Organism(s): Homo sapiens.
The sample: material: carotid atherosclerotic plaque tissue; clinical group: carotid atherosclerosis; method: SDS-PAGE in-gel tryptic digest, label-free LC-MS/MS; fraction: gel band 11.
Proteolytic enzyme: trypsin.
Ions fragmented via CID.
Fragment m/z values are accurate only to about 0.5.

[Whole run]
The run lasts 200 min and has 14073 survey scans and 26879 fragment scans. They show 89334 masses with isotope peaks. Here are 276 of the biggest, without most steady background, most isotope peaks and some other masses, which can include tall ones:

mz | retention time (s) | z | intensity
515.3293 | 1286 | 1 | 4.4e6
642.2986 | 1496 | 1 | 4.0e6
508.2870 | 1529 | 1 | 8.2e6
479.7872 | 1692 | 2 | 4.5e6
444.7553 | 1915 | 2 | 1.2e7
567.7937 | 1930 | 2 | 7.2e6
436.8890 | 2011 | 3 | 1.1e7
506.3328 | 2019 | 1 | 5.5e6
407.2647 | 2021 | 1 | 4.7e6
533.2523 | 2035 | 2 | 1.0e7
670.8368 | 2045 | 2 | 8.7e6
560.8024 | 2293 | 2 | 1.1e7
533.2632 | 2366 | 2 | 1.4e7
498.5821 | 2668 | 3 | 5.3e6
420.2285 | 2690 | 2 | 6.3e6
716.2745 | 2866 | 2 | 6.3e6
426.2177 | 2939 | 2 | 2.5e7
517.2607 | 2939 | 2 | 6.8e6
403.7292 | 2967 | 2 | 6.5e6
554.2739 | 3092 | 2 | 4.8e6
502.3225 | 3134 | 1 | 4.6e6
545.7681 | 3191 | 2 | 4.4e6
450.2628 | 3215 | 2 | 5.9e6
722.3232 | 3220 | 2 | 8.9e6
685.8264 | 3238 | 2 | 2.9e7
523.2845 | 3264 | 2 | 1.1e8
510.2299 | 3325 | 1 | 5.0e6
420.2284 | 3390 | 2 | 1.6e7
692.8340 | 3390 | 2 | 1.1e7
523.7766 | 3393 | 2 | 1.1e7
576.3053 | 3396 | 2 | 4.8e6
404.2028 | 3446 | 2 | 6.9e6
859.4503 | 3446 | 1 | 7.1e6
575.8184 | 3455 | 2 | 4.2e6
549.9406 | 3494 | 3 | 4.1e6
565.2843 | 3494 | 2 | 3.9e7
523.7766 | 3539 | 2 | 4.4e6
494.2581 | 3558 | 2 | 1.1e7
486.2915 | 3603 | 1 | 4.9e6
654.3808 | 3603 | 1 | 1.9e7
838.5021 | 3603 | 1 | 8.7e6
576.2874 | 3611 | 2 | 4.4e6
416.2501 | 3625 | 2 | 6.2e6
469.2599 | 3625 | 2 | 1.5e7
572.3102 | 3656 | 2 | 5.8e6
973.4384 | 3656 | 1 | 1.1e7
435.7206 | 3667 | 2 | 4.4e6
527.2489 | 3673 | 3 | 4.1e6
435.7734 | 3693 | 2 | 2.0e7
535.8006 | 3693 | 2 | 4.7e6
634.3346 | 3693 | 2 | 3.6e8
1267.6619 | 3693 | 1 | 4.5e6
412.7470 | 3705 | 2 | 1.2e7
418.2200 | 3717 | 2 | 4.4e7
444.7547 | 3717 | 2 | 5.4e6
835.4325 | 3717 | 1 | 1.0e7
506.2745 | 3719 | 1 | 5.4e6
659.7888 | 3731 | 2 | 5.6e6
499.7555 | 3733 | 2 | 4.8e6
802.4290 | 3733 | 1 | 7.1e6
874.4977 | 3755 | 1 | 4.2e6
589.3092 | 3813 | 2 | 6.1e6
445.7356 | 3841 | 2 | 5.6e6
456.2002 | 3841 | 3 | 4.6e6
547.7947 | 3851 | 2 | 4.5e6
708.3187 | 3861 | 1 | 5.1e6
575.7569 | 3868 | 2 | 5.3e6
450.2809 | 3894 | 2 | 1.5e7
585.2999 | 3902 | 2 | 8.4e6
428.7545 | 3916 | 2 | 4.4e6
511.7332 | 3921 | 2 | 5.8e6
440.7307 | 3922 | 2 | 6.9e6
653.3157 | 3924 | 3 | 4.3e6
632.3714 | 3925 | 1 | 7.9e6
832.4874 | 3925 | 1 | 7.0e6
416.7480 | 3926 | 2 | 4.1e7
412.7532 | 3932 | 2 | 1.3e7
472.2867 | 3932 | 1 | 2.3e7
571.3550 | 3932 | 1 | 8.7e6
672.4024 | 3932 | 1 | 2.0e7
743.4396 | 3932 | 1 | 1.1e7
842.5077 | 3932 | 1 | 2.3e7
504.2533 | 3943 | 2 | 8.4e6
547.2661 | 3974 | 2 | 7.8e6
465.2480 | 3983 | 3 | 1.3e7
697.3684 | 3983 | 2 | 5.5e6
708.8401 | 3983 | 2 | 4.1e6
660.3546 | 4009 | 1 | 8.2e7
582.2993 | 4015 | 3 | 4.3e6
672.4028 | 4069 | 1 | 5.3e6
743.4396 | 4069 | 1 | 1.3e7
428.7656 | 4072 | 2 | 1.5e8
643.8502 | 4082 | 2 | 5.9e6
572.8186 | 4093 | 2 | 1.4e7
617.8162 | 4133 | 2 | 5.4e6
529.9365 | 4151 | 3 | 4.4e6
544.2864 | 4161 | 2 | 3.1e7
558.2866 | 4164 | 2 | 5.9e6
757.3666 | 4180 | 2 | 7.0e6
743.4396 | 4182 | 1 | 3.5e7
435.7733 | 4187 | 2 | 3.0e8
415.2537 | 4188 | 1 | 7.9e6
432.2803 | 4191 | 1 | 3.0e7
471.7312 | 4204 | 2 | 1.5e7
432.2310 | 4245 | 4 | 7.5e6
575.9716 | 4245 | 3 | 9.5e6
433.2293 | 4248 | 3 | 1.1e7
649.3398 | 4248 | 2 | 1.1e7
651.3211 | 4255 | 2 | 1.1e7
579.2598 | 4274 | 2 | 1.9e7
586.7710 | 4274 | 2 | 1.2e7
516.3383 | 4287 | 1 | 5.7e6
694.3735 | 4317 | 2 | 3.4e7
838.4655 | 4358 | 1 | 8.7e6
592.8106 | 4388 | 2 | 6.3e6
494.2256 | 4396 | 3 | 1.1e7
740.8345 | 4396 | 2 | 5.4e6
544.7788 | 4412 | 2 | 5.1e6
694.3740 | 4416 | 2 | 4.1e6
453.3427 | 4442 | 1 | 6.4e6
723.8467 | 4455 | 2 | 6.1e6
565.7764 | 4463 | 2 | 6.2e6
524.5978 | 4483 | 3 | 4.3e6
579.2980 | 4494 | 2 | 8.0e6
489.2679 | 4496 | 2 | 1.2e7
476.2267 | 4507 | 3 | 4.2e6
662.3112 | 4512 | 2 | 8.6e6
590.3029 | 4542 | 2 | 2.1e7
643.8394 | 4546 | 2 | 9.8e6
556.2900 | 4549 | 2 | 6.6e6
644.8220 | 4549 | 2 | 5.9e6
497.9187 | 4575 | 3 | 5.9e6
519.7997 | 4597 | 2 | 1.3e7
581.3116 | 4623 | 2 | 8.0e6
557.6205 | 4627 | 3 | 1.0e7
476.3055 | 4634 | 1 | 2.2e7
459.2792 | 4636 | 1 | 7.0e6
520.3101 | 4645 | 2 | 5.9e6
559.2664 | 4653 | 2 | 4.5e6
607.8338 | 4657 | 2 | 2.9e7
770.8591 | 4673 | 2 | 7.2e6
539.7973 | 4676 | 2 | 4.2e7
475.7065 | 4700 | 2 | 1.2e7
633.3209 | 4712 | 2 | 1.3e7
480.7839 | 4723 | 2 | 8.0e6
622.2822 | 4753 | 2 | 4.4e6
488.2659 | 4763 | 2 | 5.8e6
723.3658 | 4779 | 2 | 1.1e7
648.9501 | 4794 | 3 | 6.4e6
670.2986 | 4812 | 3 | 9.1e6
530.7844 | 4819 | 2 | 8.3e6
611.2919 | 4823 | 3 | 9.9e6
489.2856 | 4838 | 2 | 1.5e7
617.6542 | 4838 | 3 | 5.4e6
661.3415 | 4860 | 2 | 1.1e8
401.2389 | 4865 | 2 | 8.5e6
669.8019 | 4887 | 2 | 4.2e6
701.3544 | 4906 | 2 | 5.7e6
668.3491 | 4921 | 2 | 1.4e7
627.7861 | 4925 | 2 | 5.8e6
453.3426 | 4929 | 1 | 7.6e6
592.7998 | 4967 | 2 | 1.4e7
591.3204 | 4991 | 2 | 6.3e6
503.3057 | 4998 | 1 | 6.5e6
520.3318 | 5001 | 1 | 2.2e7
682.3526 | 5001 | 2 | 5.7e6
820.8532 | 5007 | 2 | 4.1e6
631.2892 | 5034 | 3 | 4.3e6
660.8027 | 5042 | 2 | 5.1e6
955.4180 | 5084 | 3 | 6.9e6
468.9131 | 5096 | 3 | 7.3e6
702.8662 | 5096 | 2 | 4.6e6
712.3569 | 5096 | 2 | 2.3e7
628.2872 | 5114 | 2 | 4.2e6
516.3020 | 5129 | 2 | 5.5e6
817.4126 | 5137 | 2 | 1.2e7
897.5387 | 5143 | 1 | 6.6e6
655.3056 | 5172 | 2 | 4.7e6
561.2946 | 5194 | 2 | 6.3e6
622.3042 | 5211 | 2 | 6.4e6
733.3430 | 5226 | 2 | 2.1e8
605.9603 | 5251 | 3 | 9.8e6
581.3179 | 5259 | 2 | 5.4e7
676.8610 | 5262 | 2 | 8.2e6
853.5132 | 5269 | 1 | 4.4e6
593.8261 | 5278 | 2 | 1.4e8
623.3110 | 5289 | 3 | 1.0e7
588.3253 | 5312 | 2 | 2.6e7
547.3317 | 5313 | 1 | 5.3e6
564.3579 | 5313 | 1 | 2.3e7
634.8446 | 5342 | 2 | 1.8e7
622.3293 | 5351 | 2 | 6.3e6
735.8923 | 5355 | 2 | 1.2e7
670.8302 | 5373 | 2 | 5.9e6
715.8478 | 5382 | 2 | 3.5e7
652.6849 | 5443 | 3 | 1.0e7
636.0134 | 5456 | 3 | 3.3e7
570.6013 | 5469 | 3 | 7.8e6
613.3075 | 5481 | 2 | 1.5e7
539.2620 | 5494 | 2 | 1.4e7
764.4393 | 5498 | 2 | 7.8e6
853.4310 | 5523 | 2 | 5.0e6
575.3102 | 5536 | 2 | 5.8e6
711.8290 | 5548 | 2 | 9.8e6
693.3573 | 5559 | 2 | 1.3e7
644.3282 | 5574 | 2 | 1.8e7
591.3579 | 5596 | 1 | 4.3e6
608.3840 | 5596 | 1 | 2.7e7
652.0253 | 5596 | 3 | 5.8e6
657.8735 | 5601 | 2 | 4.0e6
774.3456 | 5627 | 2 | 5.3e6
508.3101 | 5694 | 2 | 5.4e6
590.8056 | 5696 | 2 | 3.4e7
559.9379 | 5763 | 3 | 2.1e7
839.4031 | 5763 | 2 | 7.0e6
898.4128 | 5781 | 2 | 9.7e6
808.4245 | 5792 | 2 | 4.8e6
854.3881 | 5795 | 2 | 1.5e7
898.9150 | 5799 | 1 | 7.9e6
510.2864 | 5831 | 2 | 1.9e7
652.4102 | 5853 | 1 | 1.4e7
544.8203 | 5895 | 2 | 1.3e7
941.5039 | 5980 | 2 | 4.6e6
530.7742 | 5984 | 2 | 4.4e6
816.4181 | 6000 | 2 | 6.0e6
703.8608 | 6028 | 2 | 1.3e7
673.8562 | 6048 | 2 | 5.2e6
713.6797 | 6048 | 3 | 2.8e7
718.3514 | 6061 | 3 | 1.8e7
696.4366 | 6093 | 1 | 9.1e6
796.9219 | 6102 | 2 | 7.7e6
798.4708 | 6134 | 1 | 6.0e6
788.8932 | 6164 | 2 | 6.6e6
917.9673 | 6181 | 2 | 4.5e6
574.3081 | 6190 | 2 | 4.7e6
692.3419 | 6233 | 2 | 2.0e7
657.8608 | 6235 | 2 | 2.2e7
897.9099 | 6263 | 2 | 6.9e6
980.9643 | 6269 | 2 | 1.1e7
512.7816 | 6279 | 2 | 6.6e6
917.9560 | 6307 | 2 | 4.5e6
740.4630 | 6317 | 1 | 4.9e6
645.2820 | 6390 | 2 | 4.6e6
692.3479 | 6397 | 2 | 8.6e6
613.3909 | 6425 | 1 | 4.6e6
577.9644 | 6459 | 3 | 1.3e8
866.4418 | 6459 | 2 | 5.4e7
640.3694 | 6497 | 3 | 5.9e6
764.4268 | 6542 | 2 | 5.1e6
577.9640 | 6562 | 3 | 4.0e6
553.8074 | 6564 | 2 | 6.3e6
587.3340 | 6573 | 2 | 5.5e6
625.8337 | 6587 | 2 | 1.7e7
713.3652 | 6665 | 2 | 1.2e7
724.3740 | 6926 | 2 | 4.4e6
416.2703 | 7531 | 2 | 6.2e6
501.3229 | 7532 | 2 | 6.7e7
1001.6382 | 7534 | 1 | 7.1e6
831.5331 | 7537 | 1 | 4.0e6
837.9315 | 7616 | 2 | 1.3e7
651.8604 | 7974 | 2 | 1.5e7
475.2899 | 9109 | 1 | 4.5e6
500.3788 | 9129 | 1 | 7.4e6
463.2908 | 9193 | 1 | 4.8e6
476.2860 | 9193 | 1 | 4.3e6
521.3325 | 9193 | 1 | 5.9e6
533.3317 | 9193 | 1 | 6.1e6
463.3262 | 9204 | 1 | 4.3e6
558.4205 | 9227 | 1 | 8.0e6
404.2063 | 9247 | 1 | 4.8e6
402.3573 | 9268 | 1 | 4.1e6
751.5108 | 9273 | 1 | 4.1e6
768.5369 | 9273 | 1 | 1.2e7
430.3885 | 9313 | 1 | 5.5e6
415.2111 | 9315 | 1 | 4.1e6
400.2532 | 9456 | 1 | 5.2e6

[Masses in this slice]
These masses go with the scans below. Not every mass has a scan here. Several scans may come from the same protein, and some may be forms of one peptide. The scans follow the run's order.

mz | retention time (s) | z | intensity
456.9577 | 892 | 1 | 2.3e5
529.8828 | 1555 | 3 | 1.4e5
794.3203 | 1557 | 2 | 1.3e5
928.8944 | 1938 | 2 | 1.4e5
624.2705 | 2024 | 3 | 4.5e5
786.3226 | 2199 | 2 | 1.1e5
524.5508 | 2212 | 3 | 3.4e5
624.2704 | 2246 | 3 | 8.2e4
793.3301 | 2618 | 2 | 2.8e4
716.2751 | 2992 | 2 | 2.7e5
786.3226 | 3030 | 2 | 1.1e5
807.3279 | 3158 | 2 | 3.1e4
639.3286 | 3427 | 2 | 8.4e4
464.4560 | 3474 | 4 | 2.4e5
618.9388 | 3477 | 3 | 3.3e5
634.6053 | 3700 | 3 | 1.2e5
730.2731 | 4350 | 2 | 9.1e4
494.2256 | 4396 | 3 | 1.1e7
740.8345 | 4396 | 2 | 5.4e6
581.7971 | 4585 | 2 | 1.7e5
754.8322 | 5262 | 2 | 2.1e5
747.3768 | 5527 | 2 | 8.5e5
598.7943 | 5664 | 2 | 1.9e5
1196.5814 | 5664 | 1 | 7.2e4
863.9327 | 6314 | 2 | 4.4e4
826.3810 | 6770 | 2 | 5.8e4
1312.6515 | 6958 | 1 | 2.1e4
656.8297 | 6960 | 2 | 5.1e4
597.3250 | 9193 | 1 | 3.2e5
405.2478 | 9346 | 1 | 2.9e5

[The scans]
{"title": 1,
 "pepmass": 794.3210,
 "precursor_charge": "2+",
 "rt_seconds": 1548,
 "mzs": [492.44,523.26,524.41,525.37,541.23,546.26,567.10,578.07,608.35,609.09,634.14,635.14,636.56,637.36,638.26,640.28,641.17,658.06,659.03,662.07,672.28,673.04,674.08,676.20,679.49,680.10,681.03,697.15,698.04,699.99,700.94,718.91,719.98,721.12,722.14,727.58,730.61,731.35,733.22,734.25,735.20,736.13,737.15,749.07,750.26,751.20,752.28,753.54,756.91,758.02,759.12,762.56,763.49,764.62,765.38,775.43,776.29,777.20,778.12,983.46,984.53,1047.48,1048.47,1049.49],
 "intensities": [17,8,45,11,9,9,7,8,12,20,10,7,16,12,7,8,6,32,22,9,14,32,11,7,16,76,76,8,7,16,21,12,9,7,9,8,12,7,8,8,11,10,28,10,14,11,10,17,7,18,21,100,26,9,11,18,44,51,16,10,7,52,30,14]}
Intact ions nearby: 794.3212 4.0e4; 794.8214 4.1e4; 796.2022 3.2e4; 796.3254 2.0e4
Matches:
  DEAGPAPPC[Carbamidomethyl]M[Oxidation]M[Oxidation]HSR 90%
Peak identities:
523.26: b6-H2O
524.41: y8^2+
541.23: b6
546.26: y4
608.35: y10^2+
676.20: y5-NH3
735.20: b8
1047.48: y8
1048.47: y8 isotope

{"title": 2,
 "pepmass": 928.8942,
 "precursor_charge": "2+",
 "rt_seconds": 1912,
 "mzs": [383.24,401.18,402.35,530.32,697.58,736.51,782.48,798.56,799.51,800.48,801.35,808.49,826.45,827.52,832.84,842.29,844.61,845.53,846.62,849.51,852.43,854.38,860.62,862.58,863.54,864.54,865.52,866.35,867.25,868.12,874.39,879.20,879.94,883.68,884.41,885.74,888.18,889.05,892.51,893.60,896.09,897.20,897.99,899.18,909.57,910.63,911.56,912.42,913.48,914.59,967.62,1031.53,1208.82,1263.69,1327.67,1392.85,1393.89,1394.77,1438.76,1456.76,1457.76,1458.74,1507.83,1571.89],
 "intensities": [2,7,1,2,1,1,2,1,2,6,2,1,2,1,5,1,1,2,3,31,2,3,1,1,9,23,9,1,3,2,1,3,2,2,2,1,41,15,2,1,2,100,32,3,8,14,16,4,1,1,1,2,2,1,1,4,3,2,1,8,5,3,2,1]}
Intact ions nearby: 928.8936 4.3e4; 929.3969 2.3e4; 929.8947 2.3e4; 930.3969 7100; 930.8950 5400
Matches:
  ERDEAGPAPPC[Carbamidomethyl]M[Oxidation]MHSR 45%
  ERDEAGPAPPC[Carbamidomethyl]MM[Oxidation]HSR 40%
Same sequence; the site is what is uncertain.
Peak identities under the best match:
383.24: b3-H2O
401.18: b3
402.35: b3 isotope
864.54: y15^2+
1456.76: y13
1457.76: y13 isotope

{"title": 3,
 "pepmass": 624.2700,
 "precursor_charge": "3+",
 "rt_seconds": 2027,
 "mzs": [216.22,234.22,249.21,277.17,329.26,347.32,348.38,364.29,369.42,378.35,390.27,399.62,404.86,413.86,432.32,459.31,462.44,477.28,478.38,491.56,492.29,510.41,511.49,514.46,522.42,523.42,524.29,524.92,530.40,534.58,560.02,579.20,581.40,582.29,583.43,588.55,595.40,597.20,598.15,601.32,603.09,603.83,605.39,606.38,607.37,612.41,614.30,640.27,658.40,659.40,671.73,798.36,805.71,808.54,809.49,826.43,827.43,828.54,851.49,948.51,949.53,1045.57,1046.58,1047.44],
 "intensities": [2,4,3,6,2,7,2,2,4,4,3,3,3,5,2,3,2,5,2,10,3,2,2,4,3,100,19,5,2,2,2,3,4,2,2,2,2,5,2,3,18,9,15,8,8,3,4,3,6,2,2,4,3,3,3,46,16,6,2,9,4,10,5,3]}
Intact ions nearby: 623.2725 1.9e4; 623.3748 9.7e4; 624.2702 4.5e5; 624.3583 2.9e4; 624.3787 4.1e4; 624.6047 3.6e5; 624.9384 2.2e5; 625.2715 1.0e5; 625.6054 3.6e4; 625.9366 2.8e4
Matches:
  ERDEAGPAPPC[Propionamide]M[Oxidation]MHSR 40%
  ERDEAGPAPPC[Propionamide]MM[Oxidation]HSR 35%
Same sequence; the site is what is uncertain.
Peak identities under the best match:
413.86: b8^2+
523.42: y8^2+
601.32: b5
658.40: b6
659.40: b6 isotope
826.43: b8
827.43: b8 isotope
851.49: y6
948.51: y7
949.53: y7 isotope
1045.57: y8
1046.58: y8 isotope

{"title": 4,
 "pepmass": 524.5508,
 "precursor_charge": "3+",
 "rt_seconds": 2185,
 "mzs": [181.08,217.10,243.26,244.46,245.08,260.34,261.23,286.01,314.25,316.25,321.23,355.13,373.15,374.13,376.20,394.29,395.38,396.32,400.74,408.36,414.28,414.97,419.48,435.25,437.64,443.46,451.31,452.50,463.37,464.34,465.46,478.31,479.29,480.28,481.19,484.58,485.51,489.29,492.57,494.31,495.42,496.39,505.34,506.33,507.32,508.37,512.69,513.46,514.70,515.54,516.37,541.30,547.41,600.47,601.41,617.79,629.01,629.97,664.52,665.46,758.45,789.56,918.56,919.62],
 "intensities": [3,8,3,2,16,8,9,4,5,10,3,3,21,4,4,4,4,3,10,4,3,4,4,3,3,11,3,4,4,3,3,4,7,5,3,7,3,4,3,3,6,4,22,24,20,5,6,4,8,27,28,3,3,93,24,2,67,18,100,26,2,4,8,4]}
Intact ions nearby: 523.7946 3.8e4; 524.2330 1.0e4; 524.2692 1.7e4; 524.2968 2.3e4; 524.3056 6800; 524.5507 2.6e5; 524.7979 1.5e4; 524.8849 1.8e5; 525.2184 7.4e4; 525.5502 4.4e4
Matches:
  DEAGPAPPC[Carbamidomethyl]M[Oxidation]MHSR 45%
  DEAGPAPPC[Carbamidomethyl]MM[Oxidation]HSR 45%
Same sequence; the site is what is uncertain.
Peak identities under the best match:
217.10: a2
245.08: b2
316.25: b3
355.13: b4-H2O
373.15: b4
374.13: b4 isotope
400.74: y10^3+
443.46: y12^3+
516.37: y8^2+
541.30: b6
600.47: y10^2+
629.01: y11^2+
664.52: y12^2+

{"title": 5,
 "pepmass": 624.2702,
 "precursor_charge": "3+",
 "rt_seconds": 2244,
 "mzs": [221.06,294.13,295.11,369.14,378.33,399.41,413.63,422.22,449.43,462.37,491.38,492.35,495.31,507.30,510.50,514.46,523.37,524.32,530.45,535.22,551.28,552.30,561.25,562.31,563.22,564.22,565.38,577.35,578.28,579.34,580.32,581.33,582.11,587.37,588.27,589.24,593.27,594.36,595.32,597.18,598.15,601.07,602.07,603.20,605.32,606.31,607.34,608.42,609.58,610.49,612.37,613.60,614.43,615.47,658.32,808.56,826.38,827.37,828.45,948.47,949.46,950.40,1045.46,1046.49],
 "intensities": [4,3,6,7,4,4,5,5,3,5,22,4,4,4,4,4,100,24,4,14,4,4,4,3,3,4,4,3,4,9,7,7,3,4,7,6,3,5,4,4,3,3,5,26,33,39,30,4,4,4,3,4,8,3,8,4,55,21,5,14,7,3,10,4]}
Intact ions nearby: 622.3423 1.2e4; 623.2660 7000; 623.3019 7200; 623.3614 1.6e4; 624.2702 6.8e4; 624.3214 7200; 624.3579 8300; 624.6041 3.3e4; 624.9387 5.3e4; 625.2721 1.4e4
Matches:
  ERDEAGPAPPC[Propionamide]M[Oxidation]MHSR 40%
  ERDEAGPAPPC[Propionamide]MM[Oxidation]HSR 30%
Same sequence; the site is what is uncertain.
Peak identities under the best match:
462.37: b9^2+
491.38: y13^3+
523.37: y8^2+
658.32: b6
826.38: b8
827.37: b8 isotope
948.47: y7
949.46: y7 isotope
1045.46: y8
1046.49: y8 isotope

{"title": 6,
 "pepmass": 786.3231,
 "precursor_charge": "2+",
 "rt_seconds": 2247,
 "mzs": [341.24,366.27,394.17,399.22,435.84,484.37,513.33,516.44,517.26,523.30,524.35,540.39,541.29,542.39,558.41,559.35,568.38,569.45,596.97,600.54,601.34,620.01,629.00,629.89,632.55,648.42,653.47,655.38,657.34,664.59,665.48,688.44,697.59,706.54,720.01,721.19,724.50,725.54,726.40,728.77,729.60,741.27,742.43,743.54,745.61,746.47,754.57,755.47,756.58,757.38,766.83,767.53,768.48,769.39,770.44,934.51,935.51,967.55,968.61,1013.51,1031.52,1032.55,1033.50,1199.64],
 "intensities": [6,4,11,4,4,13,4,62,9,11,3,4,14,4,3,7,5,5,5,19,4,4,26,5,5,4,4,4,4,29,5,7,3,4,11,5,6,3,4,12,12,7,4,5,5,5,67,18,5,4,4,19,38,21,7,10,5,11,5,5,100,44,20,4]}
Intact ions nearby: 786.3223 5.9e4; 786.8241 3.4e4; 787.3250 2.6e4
Against scan 1, the neutral mass is about 16.00 Da lighter. The peaks in common include that scan's b6. Shifted by that mass, divided by the ion's charge: scan 1's y8 to 1031.52, y8^2+ to 516.44, y10^2+ to 600.54.
Matches:
  DEAGPAPPC[Carbamidomethyl]M[Oxidation]MHSR 65%
  DEAGPAPPC[Carbamidomethyl]MM[Oxidation]HSR 35%
Same sequence; the site is what is uncertain.
Peak identities under the best match:
399.22: y3
516.44: y8^2+
523.30: b6-H2O
524.35: b6-H2O isotope
541.29: b6
542.39: b6 isotope
600.54: y10^2+
629.00: y11^2+
664.59: y12^2+
720.01: y13-H2O^2+
728.77: y13^2+
934.51: y7
935.51: y7 isotope
1013.51: y8-H2O
1031.52: y8
1032.55: y8 isotope
1199.64: y10

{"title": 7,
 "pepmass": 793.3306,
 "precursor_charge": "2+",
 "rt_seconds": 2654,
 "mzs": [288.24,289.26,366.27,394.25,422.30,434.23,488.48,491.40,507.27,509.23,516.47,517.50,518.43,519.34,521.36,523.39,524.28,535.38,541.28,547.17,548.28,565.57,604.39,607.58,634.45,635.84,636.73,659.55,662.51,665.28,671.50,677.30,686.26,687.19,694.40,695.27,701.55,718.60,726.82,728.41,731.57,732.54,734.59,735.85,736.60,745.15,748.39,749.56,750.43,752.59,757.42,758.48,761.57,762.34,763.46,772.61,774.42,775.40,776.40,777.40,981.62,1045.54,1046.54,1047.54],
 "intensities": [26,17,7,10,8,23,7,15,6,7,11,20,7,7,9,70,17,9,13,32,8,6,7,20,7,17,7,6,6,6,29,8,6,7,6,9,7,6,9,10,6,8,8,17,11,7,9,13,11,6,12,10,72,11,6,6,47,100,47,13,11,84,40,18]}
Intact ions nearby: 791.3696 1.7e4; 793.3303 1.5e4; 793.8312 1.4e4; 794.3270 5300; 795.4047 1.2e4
Matches:
  DEAGPAPPC[Propionamide]M[Oxidation]MHSR 35%
  DEAGPAPPC[Propionamide]MM[Oxidation]HSR 35%
Same sequence; the site is what is uncertain.
Peak identities under the best match:
288.24: a3
523.39: y8^2+
541.28: b6
607.58: y10^2+
635.84: y11^2+
671.50: y12^2+
677.30: y5
735.85: y13^2+
1045.54: y8
1046.54: y8 isotope

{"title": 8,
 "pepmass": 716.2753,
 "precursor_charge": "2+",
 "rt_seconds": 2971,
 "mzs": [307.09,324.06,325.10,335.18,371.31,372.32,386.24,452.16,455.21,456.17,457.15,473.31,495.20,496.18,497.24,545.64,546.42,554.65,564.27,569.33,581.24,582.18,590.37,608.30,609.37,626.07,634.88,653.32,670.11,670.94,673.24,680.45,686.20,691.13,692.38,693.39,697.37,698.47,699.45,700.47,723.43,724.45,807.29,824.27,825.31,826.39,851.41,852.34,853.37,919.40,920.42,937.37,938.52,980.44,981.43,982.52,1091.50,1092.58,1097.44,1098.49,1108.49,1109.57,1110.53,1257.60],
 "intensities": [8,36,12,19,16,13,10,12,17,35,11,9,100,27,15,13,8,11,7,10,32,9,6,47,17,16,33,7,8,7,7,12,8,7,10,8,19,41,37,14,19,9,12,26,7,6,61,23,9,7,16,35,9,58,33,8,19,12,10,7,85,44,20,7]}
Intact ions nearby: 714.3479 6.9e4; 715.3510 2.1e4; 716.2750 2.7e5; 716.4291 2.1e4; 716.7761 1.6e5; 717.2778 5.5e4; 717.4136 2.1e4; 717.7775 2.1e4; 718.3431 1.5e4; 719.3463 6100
Matches:
  YC[Carbamidomethyl]QEQDLC[Carbamidomethyl]C[Carbamidomethyl]R 99%
Peak identities:
324.06: b2
335.18: y2
452.16: b3
495.20: y3
496.18: y3 isotope
564.27: b4-NH3
581.24: b4
582.18: b4 isotope
590.37: y4-H2O
608.30: y4
609.37: y4 isotope
634.88: y9^2+
723.43: y5
724.45: y5 isotope
807.29: b6-NH3
824.27: b6
825.31: b6 isotope
851.41: y6
852.34: y6 isotope
919.40: b7-H2O
920.42: b7-NH3
937.37: b7
938.52: b7 isotope
980.44: y7
981.43: y7 isotope
1091.50: y8-NH3
1092.58: y8-NH3 isotope
1097.44: b8
1098.49: b8 isotope
1108.49: y8
1109.57: y8 isotope
1257.60: b9

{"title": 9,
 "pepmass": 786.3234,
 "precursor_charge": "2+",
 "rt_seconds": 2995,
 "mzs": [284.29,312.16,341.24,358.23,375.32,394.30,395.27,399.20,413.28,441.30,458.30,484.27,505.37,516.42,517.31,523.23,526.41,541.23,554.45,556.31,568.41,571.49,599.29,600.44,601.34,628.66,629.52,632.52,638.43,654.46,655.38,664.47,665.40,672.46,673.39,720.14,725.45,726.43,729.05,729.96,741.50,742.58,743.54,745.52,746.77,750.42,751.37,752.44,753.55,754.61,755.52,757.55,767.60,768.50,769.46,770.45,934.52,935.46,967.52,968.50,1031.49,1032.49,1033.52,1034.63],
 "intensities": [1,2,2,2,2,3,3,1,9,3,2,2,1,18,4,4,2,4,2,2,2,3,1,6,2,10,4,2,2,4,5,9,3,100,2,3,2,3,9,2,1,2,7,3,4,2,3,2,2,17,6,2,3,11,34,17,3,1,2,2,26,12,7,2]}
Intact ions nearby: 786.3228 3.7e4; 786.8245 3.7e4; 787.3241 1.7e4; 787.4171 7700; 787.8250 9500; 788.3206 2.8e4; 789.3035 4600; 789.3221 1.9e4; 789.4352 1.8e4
Compared with scan 1, the neutral mass is about 16.00 Da lighter. Recurring here: scan 1's b6. Shifted by that mass, divided by the ion's charge: scan 1's y8 to 1031.49, y8^2+ to 516.42, y10^2+ to 600.44.
Matches:
  DEAGPAPPC[Carbamidomethyl]M[Oxidation]MHSR 50%
  DEAGPAPPC[Carbamidomethyl]MM[Oxidation]HSR 45%
Same sequence; the site is what is uncertain.
Peak identities under the best match:
516.42: y8^2+
523.23: b6-H2O
541.23: b6
600.44: y10^2+
628.66: y11^2+
638.43: b7
664.47: y12^2+
729.05: y13^2+
934.52: y7
935.46: y7 isotope
1031.49: y8
1032.49: y8 isotope

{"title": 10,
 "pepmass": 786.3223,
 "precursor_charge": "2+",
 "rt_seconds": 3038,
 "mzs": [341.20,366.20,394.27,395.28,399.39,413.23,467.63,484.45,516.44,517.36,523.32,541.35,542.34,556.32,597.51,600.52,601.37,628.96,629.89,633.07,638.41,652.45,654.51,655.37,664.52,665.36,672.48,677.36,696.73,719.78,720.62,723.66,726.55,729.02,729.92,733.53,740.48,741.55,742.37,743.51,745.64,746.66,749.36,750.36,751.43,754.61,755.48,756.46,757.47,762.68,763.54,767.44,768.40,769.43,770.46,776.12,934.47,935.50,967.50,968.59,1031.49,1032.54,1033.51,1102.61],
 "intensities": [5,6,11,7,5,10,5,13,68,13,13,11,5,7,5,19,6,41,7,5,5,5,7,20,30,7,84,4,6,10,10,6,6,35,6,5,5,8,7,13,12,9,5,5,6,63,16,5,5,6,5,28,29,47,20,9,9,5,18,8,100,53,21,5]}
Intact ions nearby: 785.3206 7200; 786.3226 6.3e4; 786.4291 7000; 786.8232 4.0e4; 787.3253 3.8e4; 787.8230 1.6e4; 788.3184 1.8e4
Against scan 1, the neutral mass is about 16.00 Da lighter. Shared peaks include scan 1's b6. Shifted by that mass, divided by the ion's charge: scan 1's y8 to 1031.49, y8^2+ to 516.44, y10^2+ to 600.52.
Matches:
  DEAGPAPPC[Carbamidomethyl]MM[Oxidation]HSR 50%
  DEAGPAPPC[Carbamidomethyl]M[Oxidation]MHSR 45%
Same sequence; the site is what is uncertain.
Peak identities under the best match:
399.39: y3
516.44: y8^2+
523.32: b6-H2O
541.35: b6
542.34: b6 isotope
600.52: y10^2+
628.96: y11^2+
638.41: b7
664.52: y12^2+
677.36: y5
729.02: y13^2+
934.47: y7
935.50: y7 isotope
1031.49: y8
1032.54: y8 isotope
1102.61: y9

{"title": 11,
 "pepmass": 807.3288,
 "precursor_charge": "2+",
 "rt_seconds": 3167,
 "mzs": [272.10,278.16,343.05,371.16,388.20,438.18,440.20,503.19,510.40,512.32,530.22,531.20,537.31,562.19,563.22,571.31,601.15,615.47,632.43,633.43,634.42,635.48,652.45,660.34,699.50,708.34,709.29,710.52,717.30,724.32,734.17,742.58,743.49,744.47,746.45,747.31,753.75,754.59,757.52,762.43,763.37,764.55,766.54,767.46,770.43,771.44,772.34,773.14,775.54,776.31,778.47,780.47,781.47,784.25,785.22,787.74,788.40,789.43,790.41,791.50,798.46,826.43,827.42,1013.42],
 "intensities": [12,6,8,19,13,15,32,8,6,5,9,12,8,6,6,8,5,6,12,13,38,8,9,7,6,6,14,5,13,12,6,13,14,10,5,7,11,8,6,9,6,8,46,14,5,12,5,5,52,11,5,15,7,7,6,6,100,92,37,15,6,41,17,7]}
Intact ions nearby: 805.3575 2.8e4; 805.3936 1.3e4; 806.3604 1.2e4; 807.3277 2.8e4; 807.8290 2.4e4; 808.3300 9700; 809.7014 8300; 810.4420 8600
Matches: not identified

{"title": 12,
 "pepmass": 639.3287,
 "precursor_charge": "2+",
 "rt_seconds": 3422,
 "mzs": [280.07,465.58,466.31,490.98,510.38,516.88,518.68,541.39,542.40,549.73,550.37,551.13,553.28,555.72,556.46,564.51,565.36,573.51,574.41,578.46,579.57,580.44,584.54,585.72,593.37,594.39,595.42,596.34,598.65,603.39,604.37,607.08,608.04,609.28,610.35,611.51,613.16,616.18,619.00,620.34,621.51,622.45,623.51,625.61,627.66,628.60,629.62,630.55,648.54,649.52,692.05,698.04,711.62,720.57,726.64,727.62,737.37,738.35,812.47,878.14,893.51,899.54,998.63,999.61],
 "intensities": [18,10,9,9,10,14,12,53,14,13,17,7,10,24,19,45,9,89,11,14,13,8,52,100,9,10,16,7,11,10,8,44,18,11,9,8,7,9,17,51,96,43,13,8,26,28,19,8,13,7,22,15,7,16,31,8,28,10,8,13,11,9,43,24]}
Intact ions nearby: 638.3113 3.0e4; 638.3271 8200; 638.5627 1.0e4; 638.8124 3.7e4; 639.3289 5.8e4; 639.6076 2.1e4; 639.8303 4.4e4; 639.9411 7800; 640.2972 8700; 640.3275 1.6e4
Matches:
  LGTIRPSSSVM[Oxidation]N 99%
Peak identities:
280.07: y2
466.31: y4
541.39: b5
542.40: b5 isotope
553.28: y5
573.51: b11^2+
620.34: b6-H2O
737.37: y7
738.35: y7 isotope
812.47: b8
893.51: y8
899.54: b9
998.63: b10
999.61: b10 isotope

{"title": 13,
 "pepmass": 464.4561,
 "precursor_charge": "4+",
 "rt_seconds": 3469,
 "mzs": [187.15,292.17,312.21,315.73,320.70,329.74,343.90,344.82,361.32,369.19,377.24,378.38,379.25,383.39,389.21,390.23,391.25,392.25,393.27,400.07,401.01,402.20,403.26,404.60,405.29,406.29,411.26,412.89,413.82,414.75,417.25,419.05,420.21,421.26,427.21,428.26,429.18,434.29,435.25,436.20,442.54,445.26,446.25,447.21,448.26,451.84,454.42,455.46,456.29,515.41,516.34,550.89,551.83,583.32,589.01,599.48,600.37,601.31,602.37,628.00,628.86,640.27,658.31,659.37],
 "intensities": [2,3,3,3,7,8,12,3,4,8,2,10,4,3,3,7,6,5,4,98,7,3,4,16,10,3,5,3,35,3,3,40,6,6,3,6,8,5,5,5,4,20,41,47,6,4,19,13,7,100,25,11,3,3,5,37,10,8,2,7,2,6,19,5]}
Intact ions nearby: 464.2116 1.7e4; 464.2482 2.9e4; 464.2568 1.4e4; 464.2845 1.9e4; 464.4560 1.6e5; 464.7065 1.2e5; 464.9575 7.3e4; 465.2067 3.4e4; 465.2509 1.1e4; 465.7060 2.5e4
Matches:
  ERDEAGPAPPC[Carbamidomethyl]MMHSR[Methyl] 35%
Peak identities:
329.74: b6^2+
343.90: y8^3+
378.38: b7^2+
400.07: y10^3+
404.60: b8-H2O^2+
413.82: b8^2+
419.05: y11^3+
515.41: y8^2+
550.89: y9^2+
599.48: y10^2+
658.31: b6
659.37: b6 isotope

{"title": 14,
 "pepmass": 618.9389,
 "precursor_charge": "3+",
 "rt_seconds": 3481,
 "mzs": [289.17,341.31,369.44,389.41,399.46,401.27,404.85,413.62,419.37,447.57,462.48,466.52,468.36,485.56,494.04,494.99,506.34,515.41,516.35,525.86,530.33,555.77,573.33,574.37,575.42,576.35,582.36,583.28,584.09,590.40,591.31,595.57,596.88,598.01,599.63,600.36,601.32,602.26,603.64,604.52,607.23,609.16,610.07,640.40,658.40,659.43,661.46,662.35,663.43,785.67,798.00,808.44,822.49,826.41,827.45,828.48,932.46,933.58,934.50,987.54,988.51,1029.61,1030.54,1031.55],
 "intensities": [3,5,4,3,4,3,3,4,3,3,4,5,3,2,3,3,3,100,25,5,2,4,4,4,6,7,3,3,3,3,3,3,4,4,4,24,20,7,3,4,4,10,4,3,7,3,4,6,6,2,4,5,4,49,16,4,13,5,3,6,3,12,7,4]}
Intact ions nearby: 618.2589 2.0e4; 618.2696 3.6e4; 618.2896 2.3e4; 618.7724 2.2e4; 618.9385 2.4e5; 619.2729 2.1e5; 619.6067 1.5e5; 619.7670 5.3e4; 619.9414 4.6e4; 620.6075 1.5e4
Matches:
  ERDEAGPAPPC[Propionamide]MMHSR 70%
Peak identities:
401.27: b3
515.41: y8^2+
583.28: b5-H2O
658.40: b6
659.43: b6 isotope
661.46: y5
808.44: b8-H2O
826.41: b8
827.45: b8 isotope
932.46: y7
933.58: y7 isotope
1029.61: y8
1030.54: y8 isotope

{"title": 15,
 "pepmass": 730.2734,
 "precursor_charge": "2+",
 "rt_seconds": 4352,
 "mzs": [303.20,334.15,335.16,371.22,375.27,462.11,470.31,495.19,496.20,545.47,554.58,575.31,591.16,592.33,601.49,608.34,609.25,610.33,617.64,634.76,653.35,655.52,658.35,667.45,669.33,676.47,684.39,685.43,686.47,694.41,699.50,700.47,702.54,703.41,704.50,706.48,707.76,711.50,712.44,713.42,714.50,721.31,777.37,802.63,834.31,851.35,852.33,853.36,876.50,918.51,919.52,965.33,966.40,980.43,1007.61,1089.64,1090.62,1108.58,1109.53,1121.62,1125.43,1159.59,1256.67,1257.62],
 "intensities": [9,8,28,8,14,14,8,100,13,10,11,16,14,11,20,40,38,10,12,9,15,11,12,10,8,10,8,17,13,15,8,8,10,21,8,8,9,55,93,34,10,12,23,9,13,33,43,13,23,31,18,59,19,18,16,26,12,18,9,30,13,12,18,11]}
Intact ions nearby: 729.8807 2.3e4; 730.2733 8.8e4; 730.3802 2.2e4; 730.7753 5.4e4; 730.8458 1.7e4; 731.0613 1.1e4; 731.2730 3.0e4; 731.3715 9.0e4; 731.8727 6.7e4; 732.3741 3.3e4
Compared with scan 8, this peptide measures about 28.00 Da heavier. The peaks in common include that scan's y2, y3, y4, y6, y7, y8 and y9^2+. Shifted by that mass: scan 8's b6 to 852.33, b7 to 965.33, b8 to 1125.43.
Matches:
  [Formyl]-YC[Carbamidomethyl]QEQDLC[Carbamidomethyl]C[Carbamidomethyl]R 90%
Peak identities:
334.15: b2-H2O
335.16: y2
462.11: b3-H2O
495.19: y3
496.20: y3 isotope
591.16: b4-H2O
608.34: y4
634.76: y9^2+
721.31: parent-H2O^2+
834.31: b6-H2O or y6-NH3
851.35: y6
852.33: b6
853.36: b6 isotope
965.33: b7
966.40: b7 isotope
980.43: y7
1108.58: y8
1109.53: y8 isotope
1125.43: b8

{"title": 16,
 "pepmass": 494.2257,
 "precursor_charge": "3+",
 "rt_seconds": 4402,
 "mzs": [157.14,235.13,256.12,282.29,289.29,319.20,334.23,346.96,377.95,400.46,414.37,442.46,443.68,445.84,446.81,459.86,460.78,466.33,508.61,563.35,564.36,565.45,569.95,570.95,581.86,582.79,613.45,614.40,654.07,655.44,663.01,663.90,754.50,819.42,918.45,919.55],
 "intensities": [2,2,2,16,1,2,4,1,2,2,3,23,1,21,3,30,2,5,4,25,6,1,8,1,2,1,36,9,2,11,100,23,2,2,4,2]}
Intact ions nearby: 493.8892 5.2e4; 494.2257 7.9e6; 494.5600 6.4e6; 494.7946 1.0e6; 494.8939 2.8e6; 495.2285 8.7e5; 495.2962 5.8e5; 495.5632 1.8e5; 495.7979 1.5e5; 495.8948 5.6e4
Matches:
  GVVSDHC[Carbamidomethyl]YPFSGR 99%
Peak identities:
256.12: b3
282.29: y5^2+
319.20: y3
442.46: y11^3+
459.86: b8^2+
466.33: y4
563.35: y5
564.36: y5 isotope
569.95: y9^2+
581.86: b10^2+
613.45: y10^2+
663.01: y11^2+
918.45: b8
919.55: b8 isotope

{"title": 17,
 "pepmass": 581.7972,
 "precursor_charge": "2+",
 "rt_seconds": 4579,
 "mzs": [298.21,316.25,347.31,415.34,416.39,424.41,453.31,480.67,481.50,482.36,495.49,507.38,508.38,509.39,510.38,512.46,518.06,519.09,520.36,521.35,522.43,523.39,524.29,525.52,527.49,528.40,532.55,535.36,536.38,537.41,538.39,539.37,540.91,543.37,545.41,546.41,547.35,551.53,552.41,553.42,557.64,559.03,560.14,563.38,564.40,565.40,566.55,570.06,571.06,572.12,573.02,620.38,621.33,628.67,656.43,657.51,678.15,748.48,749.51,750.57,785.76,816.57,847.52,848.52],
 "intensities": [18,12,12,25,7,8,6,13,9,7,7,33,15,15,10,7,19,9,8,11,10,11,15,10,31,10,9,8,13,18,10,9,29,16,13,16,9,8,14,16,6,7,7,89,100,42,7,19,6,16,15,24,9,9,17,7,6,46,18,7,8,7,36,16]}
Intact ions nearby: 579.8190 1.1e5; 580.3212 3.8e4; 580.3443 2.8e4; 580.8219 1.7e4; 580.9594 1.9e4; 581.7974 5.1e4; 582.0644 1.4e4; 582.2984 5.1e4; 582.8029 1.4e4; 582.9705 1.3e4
Matches:
  DSIVQLC[Carbamidomethyl]TAR 99%
Peak identities:
298.21: b3-H2O
316.25: b3
347.31: y3
415.34: b4
416.39: b4 isotope
424.41: y7^2+
507.38: y4
508.38: y4 isotope
543.37: b5
620.38: y5
621.33: y5 isotope
656.43: b6
657.51: b6 isotope
748.48: y6
749.51: y6 isotope
816.57: b7
847.52: y7
848.52: y7 isotope

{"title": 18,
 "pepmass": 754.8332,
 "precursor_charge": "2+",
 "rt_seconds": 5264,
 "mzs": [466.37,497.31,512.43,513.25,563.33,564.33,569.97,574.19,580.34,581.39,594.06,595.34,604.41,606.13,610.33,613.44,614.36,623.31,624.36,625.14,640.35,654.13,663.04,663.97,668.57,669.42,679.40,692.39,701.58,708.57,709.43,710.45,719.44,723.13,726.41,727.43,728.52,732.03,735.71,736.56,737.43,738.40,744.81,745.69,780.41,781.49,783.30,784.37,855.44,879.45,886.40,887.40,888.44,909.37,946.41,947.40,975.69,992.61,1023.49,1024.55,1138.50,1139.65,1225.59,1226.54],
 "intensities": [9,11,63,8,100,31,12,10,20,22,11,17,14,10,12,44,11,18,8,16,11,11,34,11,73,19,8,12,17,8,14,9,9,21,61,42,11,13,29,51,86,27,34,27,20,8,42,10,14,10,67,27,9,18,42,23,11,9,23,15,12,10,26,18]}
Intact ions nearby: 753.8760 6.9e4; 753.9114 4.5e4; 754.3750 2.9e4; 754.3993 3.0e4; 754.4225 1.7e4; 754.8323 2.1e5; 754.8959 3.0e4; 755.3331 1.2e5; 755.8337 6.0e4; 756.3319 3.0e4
Compared with scan 16, the neutral mass is about 28.00 Da heavier. Shared peaks include that scan's y4, y5, y9^2+, y10^2+ and y11^2+. Moved by the same mass: scan 16's b8 to 946.41.
Matches:
  [Formyl]-GVVSDHC[Carbamidomethyl]YPFSGR 85%
Peak identities:
466.37: y4
512.43: y8^2+
563.33: y5
564.33: y5 isotope
569.97: y9^2+
613.44: y10^2+
623.31: b6
624.36: b6 isotope
663.04: y11^2+
708.57: y6-H2O
726.41: y6
783.30: b7
784.37: b7 isotope
886.40: y7
887.40: y7 isotope
946.41: b8
947.40: b8 isotope
1023.49: y8
1024.55: y8 isotope
1138.50: y9
1139.65: y9 isotope
1225.59: y10
1226.54: y10 isotope

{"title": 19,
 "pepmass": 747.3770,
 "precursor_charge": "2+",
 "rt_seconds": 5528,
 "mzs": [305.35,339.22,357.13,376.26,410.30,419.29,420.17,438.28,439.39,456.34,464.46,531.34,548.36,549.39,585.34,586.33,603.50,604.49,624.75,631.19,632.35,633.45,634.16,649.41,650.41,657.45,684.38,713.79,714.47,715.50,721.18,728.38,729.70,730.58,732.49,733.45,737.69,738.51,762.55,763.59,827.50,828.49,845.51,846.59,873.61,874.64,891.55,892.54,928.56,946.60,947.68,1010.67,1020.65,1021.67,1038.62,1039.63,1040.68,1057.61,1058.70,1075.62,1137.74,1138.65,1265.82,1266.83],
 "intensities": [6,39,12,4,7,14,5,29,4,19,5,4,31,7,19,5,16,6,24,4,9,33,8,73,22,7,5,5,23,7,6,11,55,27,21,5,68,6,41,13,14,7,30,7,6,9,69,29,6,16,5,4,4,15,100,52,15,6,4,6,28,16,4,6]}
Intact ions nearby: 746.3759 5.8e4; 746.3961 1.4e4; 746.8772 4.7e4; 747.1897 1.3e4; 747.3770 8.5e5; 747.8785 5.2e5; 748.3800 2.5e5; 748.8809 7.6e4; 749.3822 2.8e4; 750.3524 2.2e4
Matches:
  EVQVFEITENSAK 99%
Peak identities:
305.35: y3
339.22: b3-H2O
357.13: b3
419.29: y4
420.17: y4 isotope
438.28: b4-H2O
456.34: b4
531.34: y5-NH3
548.36: y5
549.39: y5 isotope
585.34: b5-H2O
603.50: b5
604.49: b5 isotope
632.35: y6-NH3
633.45: y11^2+
649.41: y6
650.41: y6 isotope
714.47: b6-H2O
732.49: b6
733.45: b6 isotope
762.55: y7
763.59: y7 isotope
827.50: b7-H2O
845.51: b7
846.59: b7 isotope
873.61: y8-H2O
891.55: y8
892.54: y8 isotope
928.56: b8-H2O
946.60: b8
947.68: b8 isotope
1020.65: y9-H2O
1021.67: y9-NH3
1038.62: y9
1039.63: y9 isotope
1057.61: b9-H2O
1075.62: b9
1137.74: y10
1138.65: y10 isotope
1265.82: y11

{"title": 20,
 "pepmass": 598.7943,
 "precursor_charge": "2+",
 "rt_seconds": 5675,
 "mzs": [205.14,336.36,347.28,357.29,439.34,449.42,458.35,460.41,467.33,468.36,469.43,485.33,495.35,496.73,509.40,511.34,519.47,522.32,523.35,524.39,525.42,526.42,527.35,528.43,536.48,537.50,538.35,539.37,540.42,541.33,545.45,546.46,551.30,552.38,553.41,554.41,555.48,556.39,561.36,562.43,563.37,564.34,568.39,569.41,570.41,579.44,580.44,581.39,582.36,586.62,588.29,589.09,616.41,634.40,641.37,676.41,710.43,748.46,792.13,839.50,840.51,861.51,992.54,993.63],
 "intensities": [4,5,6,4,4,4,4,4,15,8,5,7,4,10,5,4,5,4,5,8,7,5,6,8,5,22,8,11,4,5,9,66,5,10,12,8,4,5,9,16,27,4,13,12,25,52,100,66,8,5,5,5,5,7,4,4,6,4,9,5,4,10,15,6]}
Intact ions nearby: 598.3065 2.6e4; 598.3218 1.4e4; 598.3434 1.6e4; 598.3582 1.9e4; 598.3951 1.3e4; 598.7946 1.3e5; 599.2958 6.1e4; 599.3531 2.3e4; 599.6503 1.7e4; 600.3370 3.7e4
Matches:
  SASSSTINLMVS 85%
Peak identities:
205.14: y2
336.36: y3
449.42: y4
545.45: y5-H2O
563.37: y5
564.34: y5 isotope
616.41: b7-H2O
634.40: b7
676.41: y6
748.46: b8
861.51: b9
992.54: b10
993.63: b10 isotope

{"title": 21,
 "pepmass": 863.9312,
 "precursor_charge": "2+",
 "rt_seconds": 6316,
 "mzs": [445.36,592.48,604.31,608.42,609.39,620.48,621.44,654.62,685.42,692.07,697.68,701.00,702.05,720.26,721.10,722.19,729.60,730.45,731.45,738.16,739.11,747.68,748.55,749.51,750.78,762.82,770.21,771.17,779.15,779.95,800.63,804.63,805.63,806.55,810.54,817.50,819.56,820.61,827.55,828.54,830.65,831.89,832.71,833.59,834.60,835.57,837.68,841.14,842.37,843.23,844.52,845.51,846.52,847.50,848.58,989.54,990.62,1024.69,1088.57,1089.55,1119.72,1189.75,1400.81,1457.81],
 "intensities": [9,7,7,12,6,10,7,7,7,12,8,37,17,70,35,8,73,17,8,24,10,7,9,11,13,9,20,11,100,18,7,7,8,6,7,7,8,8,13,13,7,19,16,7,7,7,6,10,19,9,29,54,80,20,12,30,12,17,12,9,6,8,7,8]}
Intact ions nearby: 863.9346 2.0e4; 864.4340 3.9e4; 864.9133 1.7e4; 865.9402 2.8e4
Matches:
  VAVGPNTVM[Oxidation]SFYNGVR 99%
Peak identities:
445.36: y4
608.42: y5
692.07: y12-H2O^2+
701.00: y12^2+
729.60: y13^2+
779.15: y14^2+
805.63: y15-H2O^2+
842.37: y7
843.23: y7 isotope
989.54: y8
990.62: y8 isotope
1088.57: y9
1089.55: y9 isotope
1119.72: b11
1189.75: y10
1400.81: y12
1457.81: y13

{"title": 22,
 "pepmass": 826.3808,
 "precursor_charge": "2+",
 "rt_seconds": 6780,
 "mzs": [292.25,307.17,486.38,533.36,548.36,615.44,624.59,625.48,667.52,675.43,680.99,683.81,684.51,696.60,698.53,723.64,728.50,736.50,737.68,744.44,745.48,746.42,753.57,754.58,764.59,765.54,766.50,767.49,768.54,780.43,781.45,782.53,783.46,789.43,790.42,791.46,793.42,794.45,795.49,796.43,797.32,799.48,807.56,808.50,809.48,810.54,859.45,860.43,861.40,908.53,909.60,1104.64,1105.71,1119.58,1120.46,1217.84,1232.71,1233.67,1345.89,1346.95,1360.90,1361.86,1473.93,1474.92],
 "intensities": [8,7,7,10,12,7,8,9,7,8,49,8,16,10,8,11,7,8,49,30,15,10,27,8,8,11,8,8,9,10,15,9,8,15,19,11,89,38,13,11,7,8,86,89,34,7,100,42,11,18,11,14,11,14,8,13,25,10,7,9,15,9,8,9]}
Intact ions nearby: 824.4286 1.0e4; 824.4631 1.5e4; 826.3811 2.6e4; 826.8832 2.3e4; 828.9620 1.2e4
Matches:
  GRADDC[Carbamidomethyl]ALPYLGAIC[Carbamidomethyl] 99%
Peak identities:
292.25: y2
533.36: y5
675.43: b6
680.99: b13^2+
696.60: y6
737.68: b14^2+
793.42: y7
794.45: y7 isotope
859.45: b8
860.43: b8 isotope
1119.58: b10
1120.46: b10 isotope
1232.71: b11
1233.67: b11 isotope
1473.93: b14
1474.92: b14 isotope

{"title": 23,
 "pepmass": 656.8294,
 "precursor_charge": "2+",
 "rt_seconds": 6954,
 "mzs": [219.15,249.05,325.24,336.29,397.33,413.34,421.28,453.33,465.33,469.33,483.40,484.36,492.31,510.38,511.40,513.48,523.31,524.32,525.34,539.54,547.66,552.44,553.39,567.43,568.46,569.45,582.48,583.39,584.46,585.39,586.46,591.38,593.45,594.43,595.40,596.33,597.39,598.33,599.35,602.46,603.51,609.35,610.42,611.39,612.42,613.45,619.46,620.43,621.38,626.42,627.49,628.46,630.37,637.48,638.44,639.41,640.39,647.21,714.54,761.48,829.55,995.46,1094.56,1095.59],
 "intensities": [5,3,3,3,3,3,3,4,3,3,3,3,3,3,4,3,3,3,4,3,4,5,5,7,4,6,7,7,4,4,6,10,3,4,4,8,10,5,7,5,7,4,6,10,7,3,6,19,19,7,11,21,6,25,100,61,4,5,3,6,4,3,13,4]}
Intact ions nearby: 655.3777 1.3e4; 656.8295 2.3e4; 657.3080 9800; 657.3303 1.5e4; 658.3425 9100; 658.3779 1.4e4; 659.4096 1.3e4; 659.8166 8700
Matches:
  NIQQYNSFVSL 85%
Peak identities:
219.15: y2
465.33: y4
484.36: b4
552.44: y5
630.37: b5-NH3
647.21: b5
761.48: b6
829.55: y7
995.46: b8
1094.56: b9
1095.59: b9 isotope

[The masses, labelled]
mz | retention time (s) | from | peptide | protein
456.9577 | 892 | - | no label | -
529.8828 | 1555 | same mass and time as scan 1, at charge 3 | DEAGPAPPC[Carbamidomethyl]M[Oxidation]M[Oxidation]HSR | TINAGL1
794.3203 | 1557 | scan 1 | DEAGPAPPC[Carbamidomethyl]M[Oxidation]M[Oxidation]HSR | TINAGL1
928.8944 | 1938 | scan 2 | ERDEAGPAPPC[Carbamidomethyl]M[Oxidation]MHSR (site uncertain) | TINAGL1
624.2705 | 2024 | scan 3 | ERDEAGPAPPC[Propionamide]M[Oxidation]MHSR (only a guess) | TINAGL1, if the peptide is right
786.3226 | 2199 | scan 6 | DEAGPAPPC[Carbamidomethyl]M[Oxidation]MHSR (site uncertain) | TINAGL1
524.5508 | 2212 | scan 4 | DEAGPAPPC[Carbamidomethyl]M[Oxidation]MHSR (site uncertain) | TINAGL1
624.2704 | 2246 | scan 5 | ERDEAGPAPPC[Propionamide]M[Oxidation]MHSR (only a guess) | TINAGL1, if the peptide is right
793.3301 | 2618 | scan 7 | DEAGPAPPC[Propionamide]M[Oxidation]MHSR (only a guess) | TINAGL1, if the peptide is right
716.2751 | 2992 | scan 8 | YC[Carbamidomethyl]QEQDLC[Carbamidomethyl]C[Carbamidomethyl]R | TINAGL1
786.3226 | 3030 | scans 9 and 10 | DEAGPAPPC[Carbamidomethyl]MM[Oxidation]HSR (site uncertain) | TINAGL1
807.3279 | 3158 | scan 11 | no label | -
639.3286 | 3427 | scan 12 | LGTIRPSSSVM[Oxidation]N | TINAGL1
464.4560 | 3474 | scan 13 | ERDEAGPAPPC[Carbamidomethyl]MMHSR[Methyl] (only a guess) | TINAGL1, if the peptide is right
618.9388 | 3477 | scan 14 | ERDEAGPAPPC[Propionamide]MMHSR (uncertain) | TINAGL1, if the peptide is right
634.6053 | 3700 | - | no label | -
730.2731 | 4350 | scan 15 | [Formyl]-YC[Carbamidomethyl]QEQDLC[Carbamidomethyl]C[Carbamidomethyl]R | TINAGL1
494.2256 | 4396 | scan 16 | GVVSDHC[Carbamidomethyl]YPFSGR | TINAGL1
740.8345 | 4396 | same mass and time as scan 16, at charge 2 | GVVSDHC[Carbamidomethyl]YPFSGR | TINAGL1
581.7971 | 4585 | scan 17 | DSIVQLC[Carbamidomethyl]TAR | PRKAR1A
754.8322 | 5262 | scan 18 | [Formyl]-GVVSDHC[Carbamidomethyl]YPFSGR | TINAGL1
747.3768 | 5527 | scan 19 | EVQVFEITENSAK | COL6A3
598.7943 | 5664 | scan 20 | SASSSTINLMVS | COL6A3
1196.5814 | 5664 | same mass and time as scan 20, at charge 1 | SASSSTINLMVS | COL6A3
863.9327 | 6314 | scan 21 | VAVGPNTVM[Oxidation]SFYNGVR | SETD7
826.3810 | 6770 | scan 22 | GRADDC[Carbamidomethyl]ALPYLGAIC[Carbamidomethyl] | TINAGL1
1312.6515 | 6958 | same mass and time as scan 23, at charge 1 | NIQQYNSFVSL | PRKAR1A
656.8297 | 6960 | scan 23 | NIQQYNSFVSL | PRKAR1A
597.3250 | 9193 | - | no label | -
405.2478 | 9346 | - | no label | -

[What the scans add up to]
- Scans 1, 2, 4, 6, 8, 9, 10, 12, 15, 16, 18 and 22: 6 peptides of Tubulointerstitial nephritis antigen-like (TINAGL1, Q9GZM7). These scans cover residues 47-71, 178-189 and 286-314 of its 467 residues. Scans 3, 5, 7, 13 and 14 may belong here too.
- Scans 17 and 23: 2 peptides of cAMP-dependent protein kinase type I-alpha regulatory subunit (PRKAR1A, P10644). These scans cover residues 33-42 and 369-379 of its 381 residues.
- Scans 19 and 20: 2 peptides of Collagen alpha-3(VI) chain (COL6A3, P12111). These scans cover residues 2994-3006 and 3089-3100 of its 3177 residues.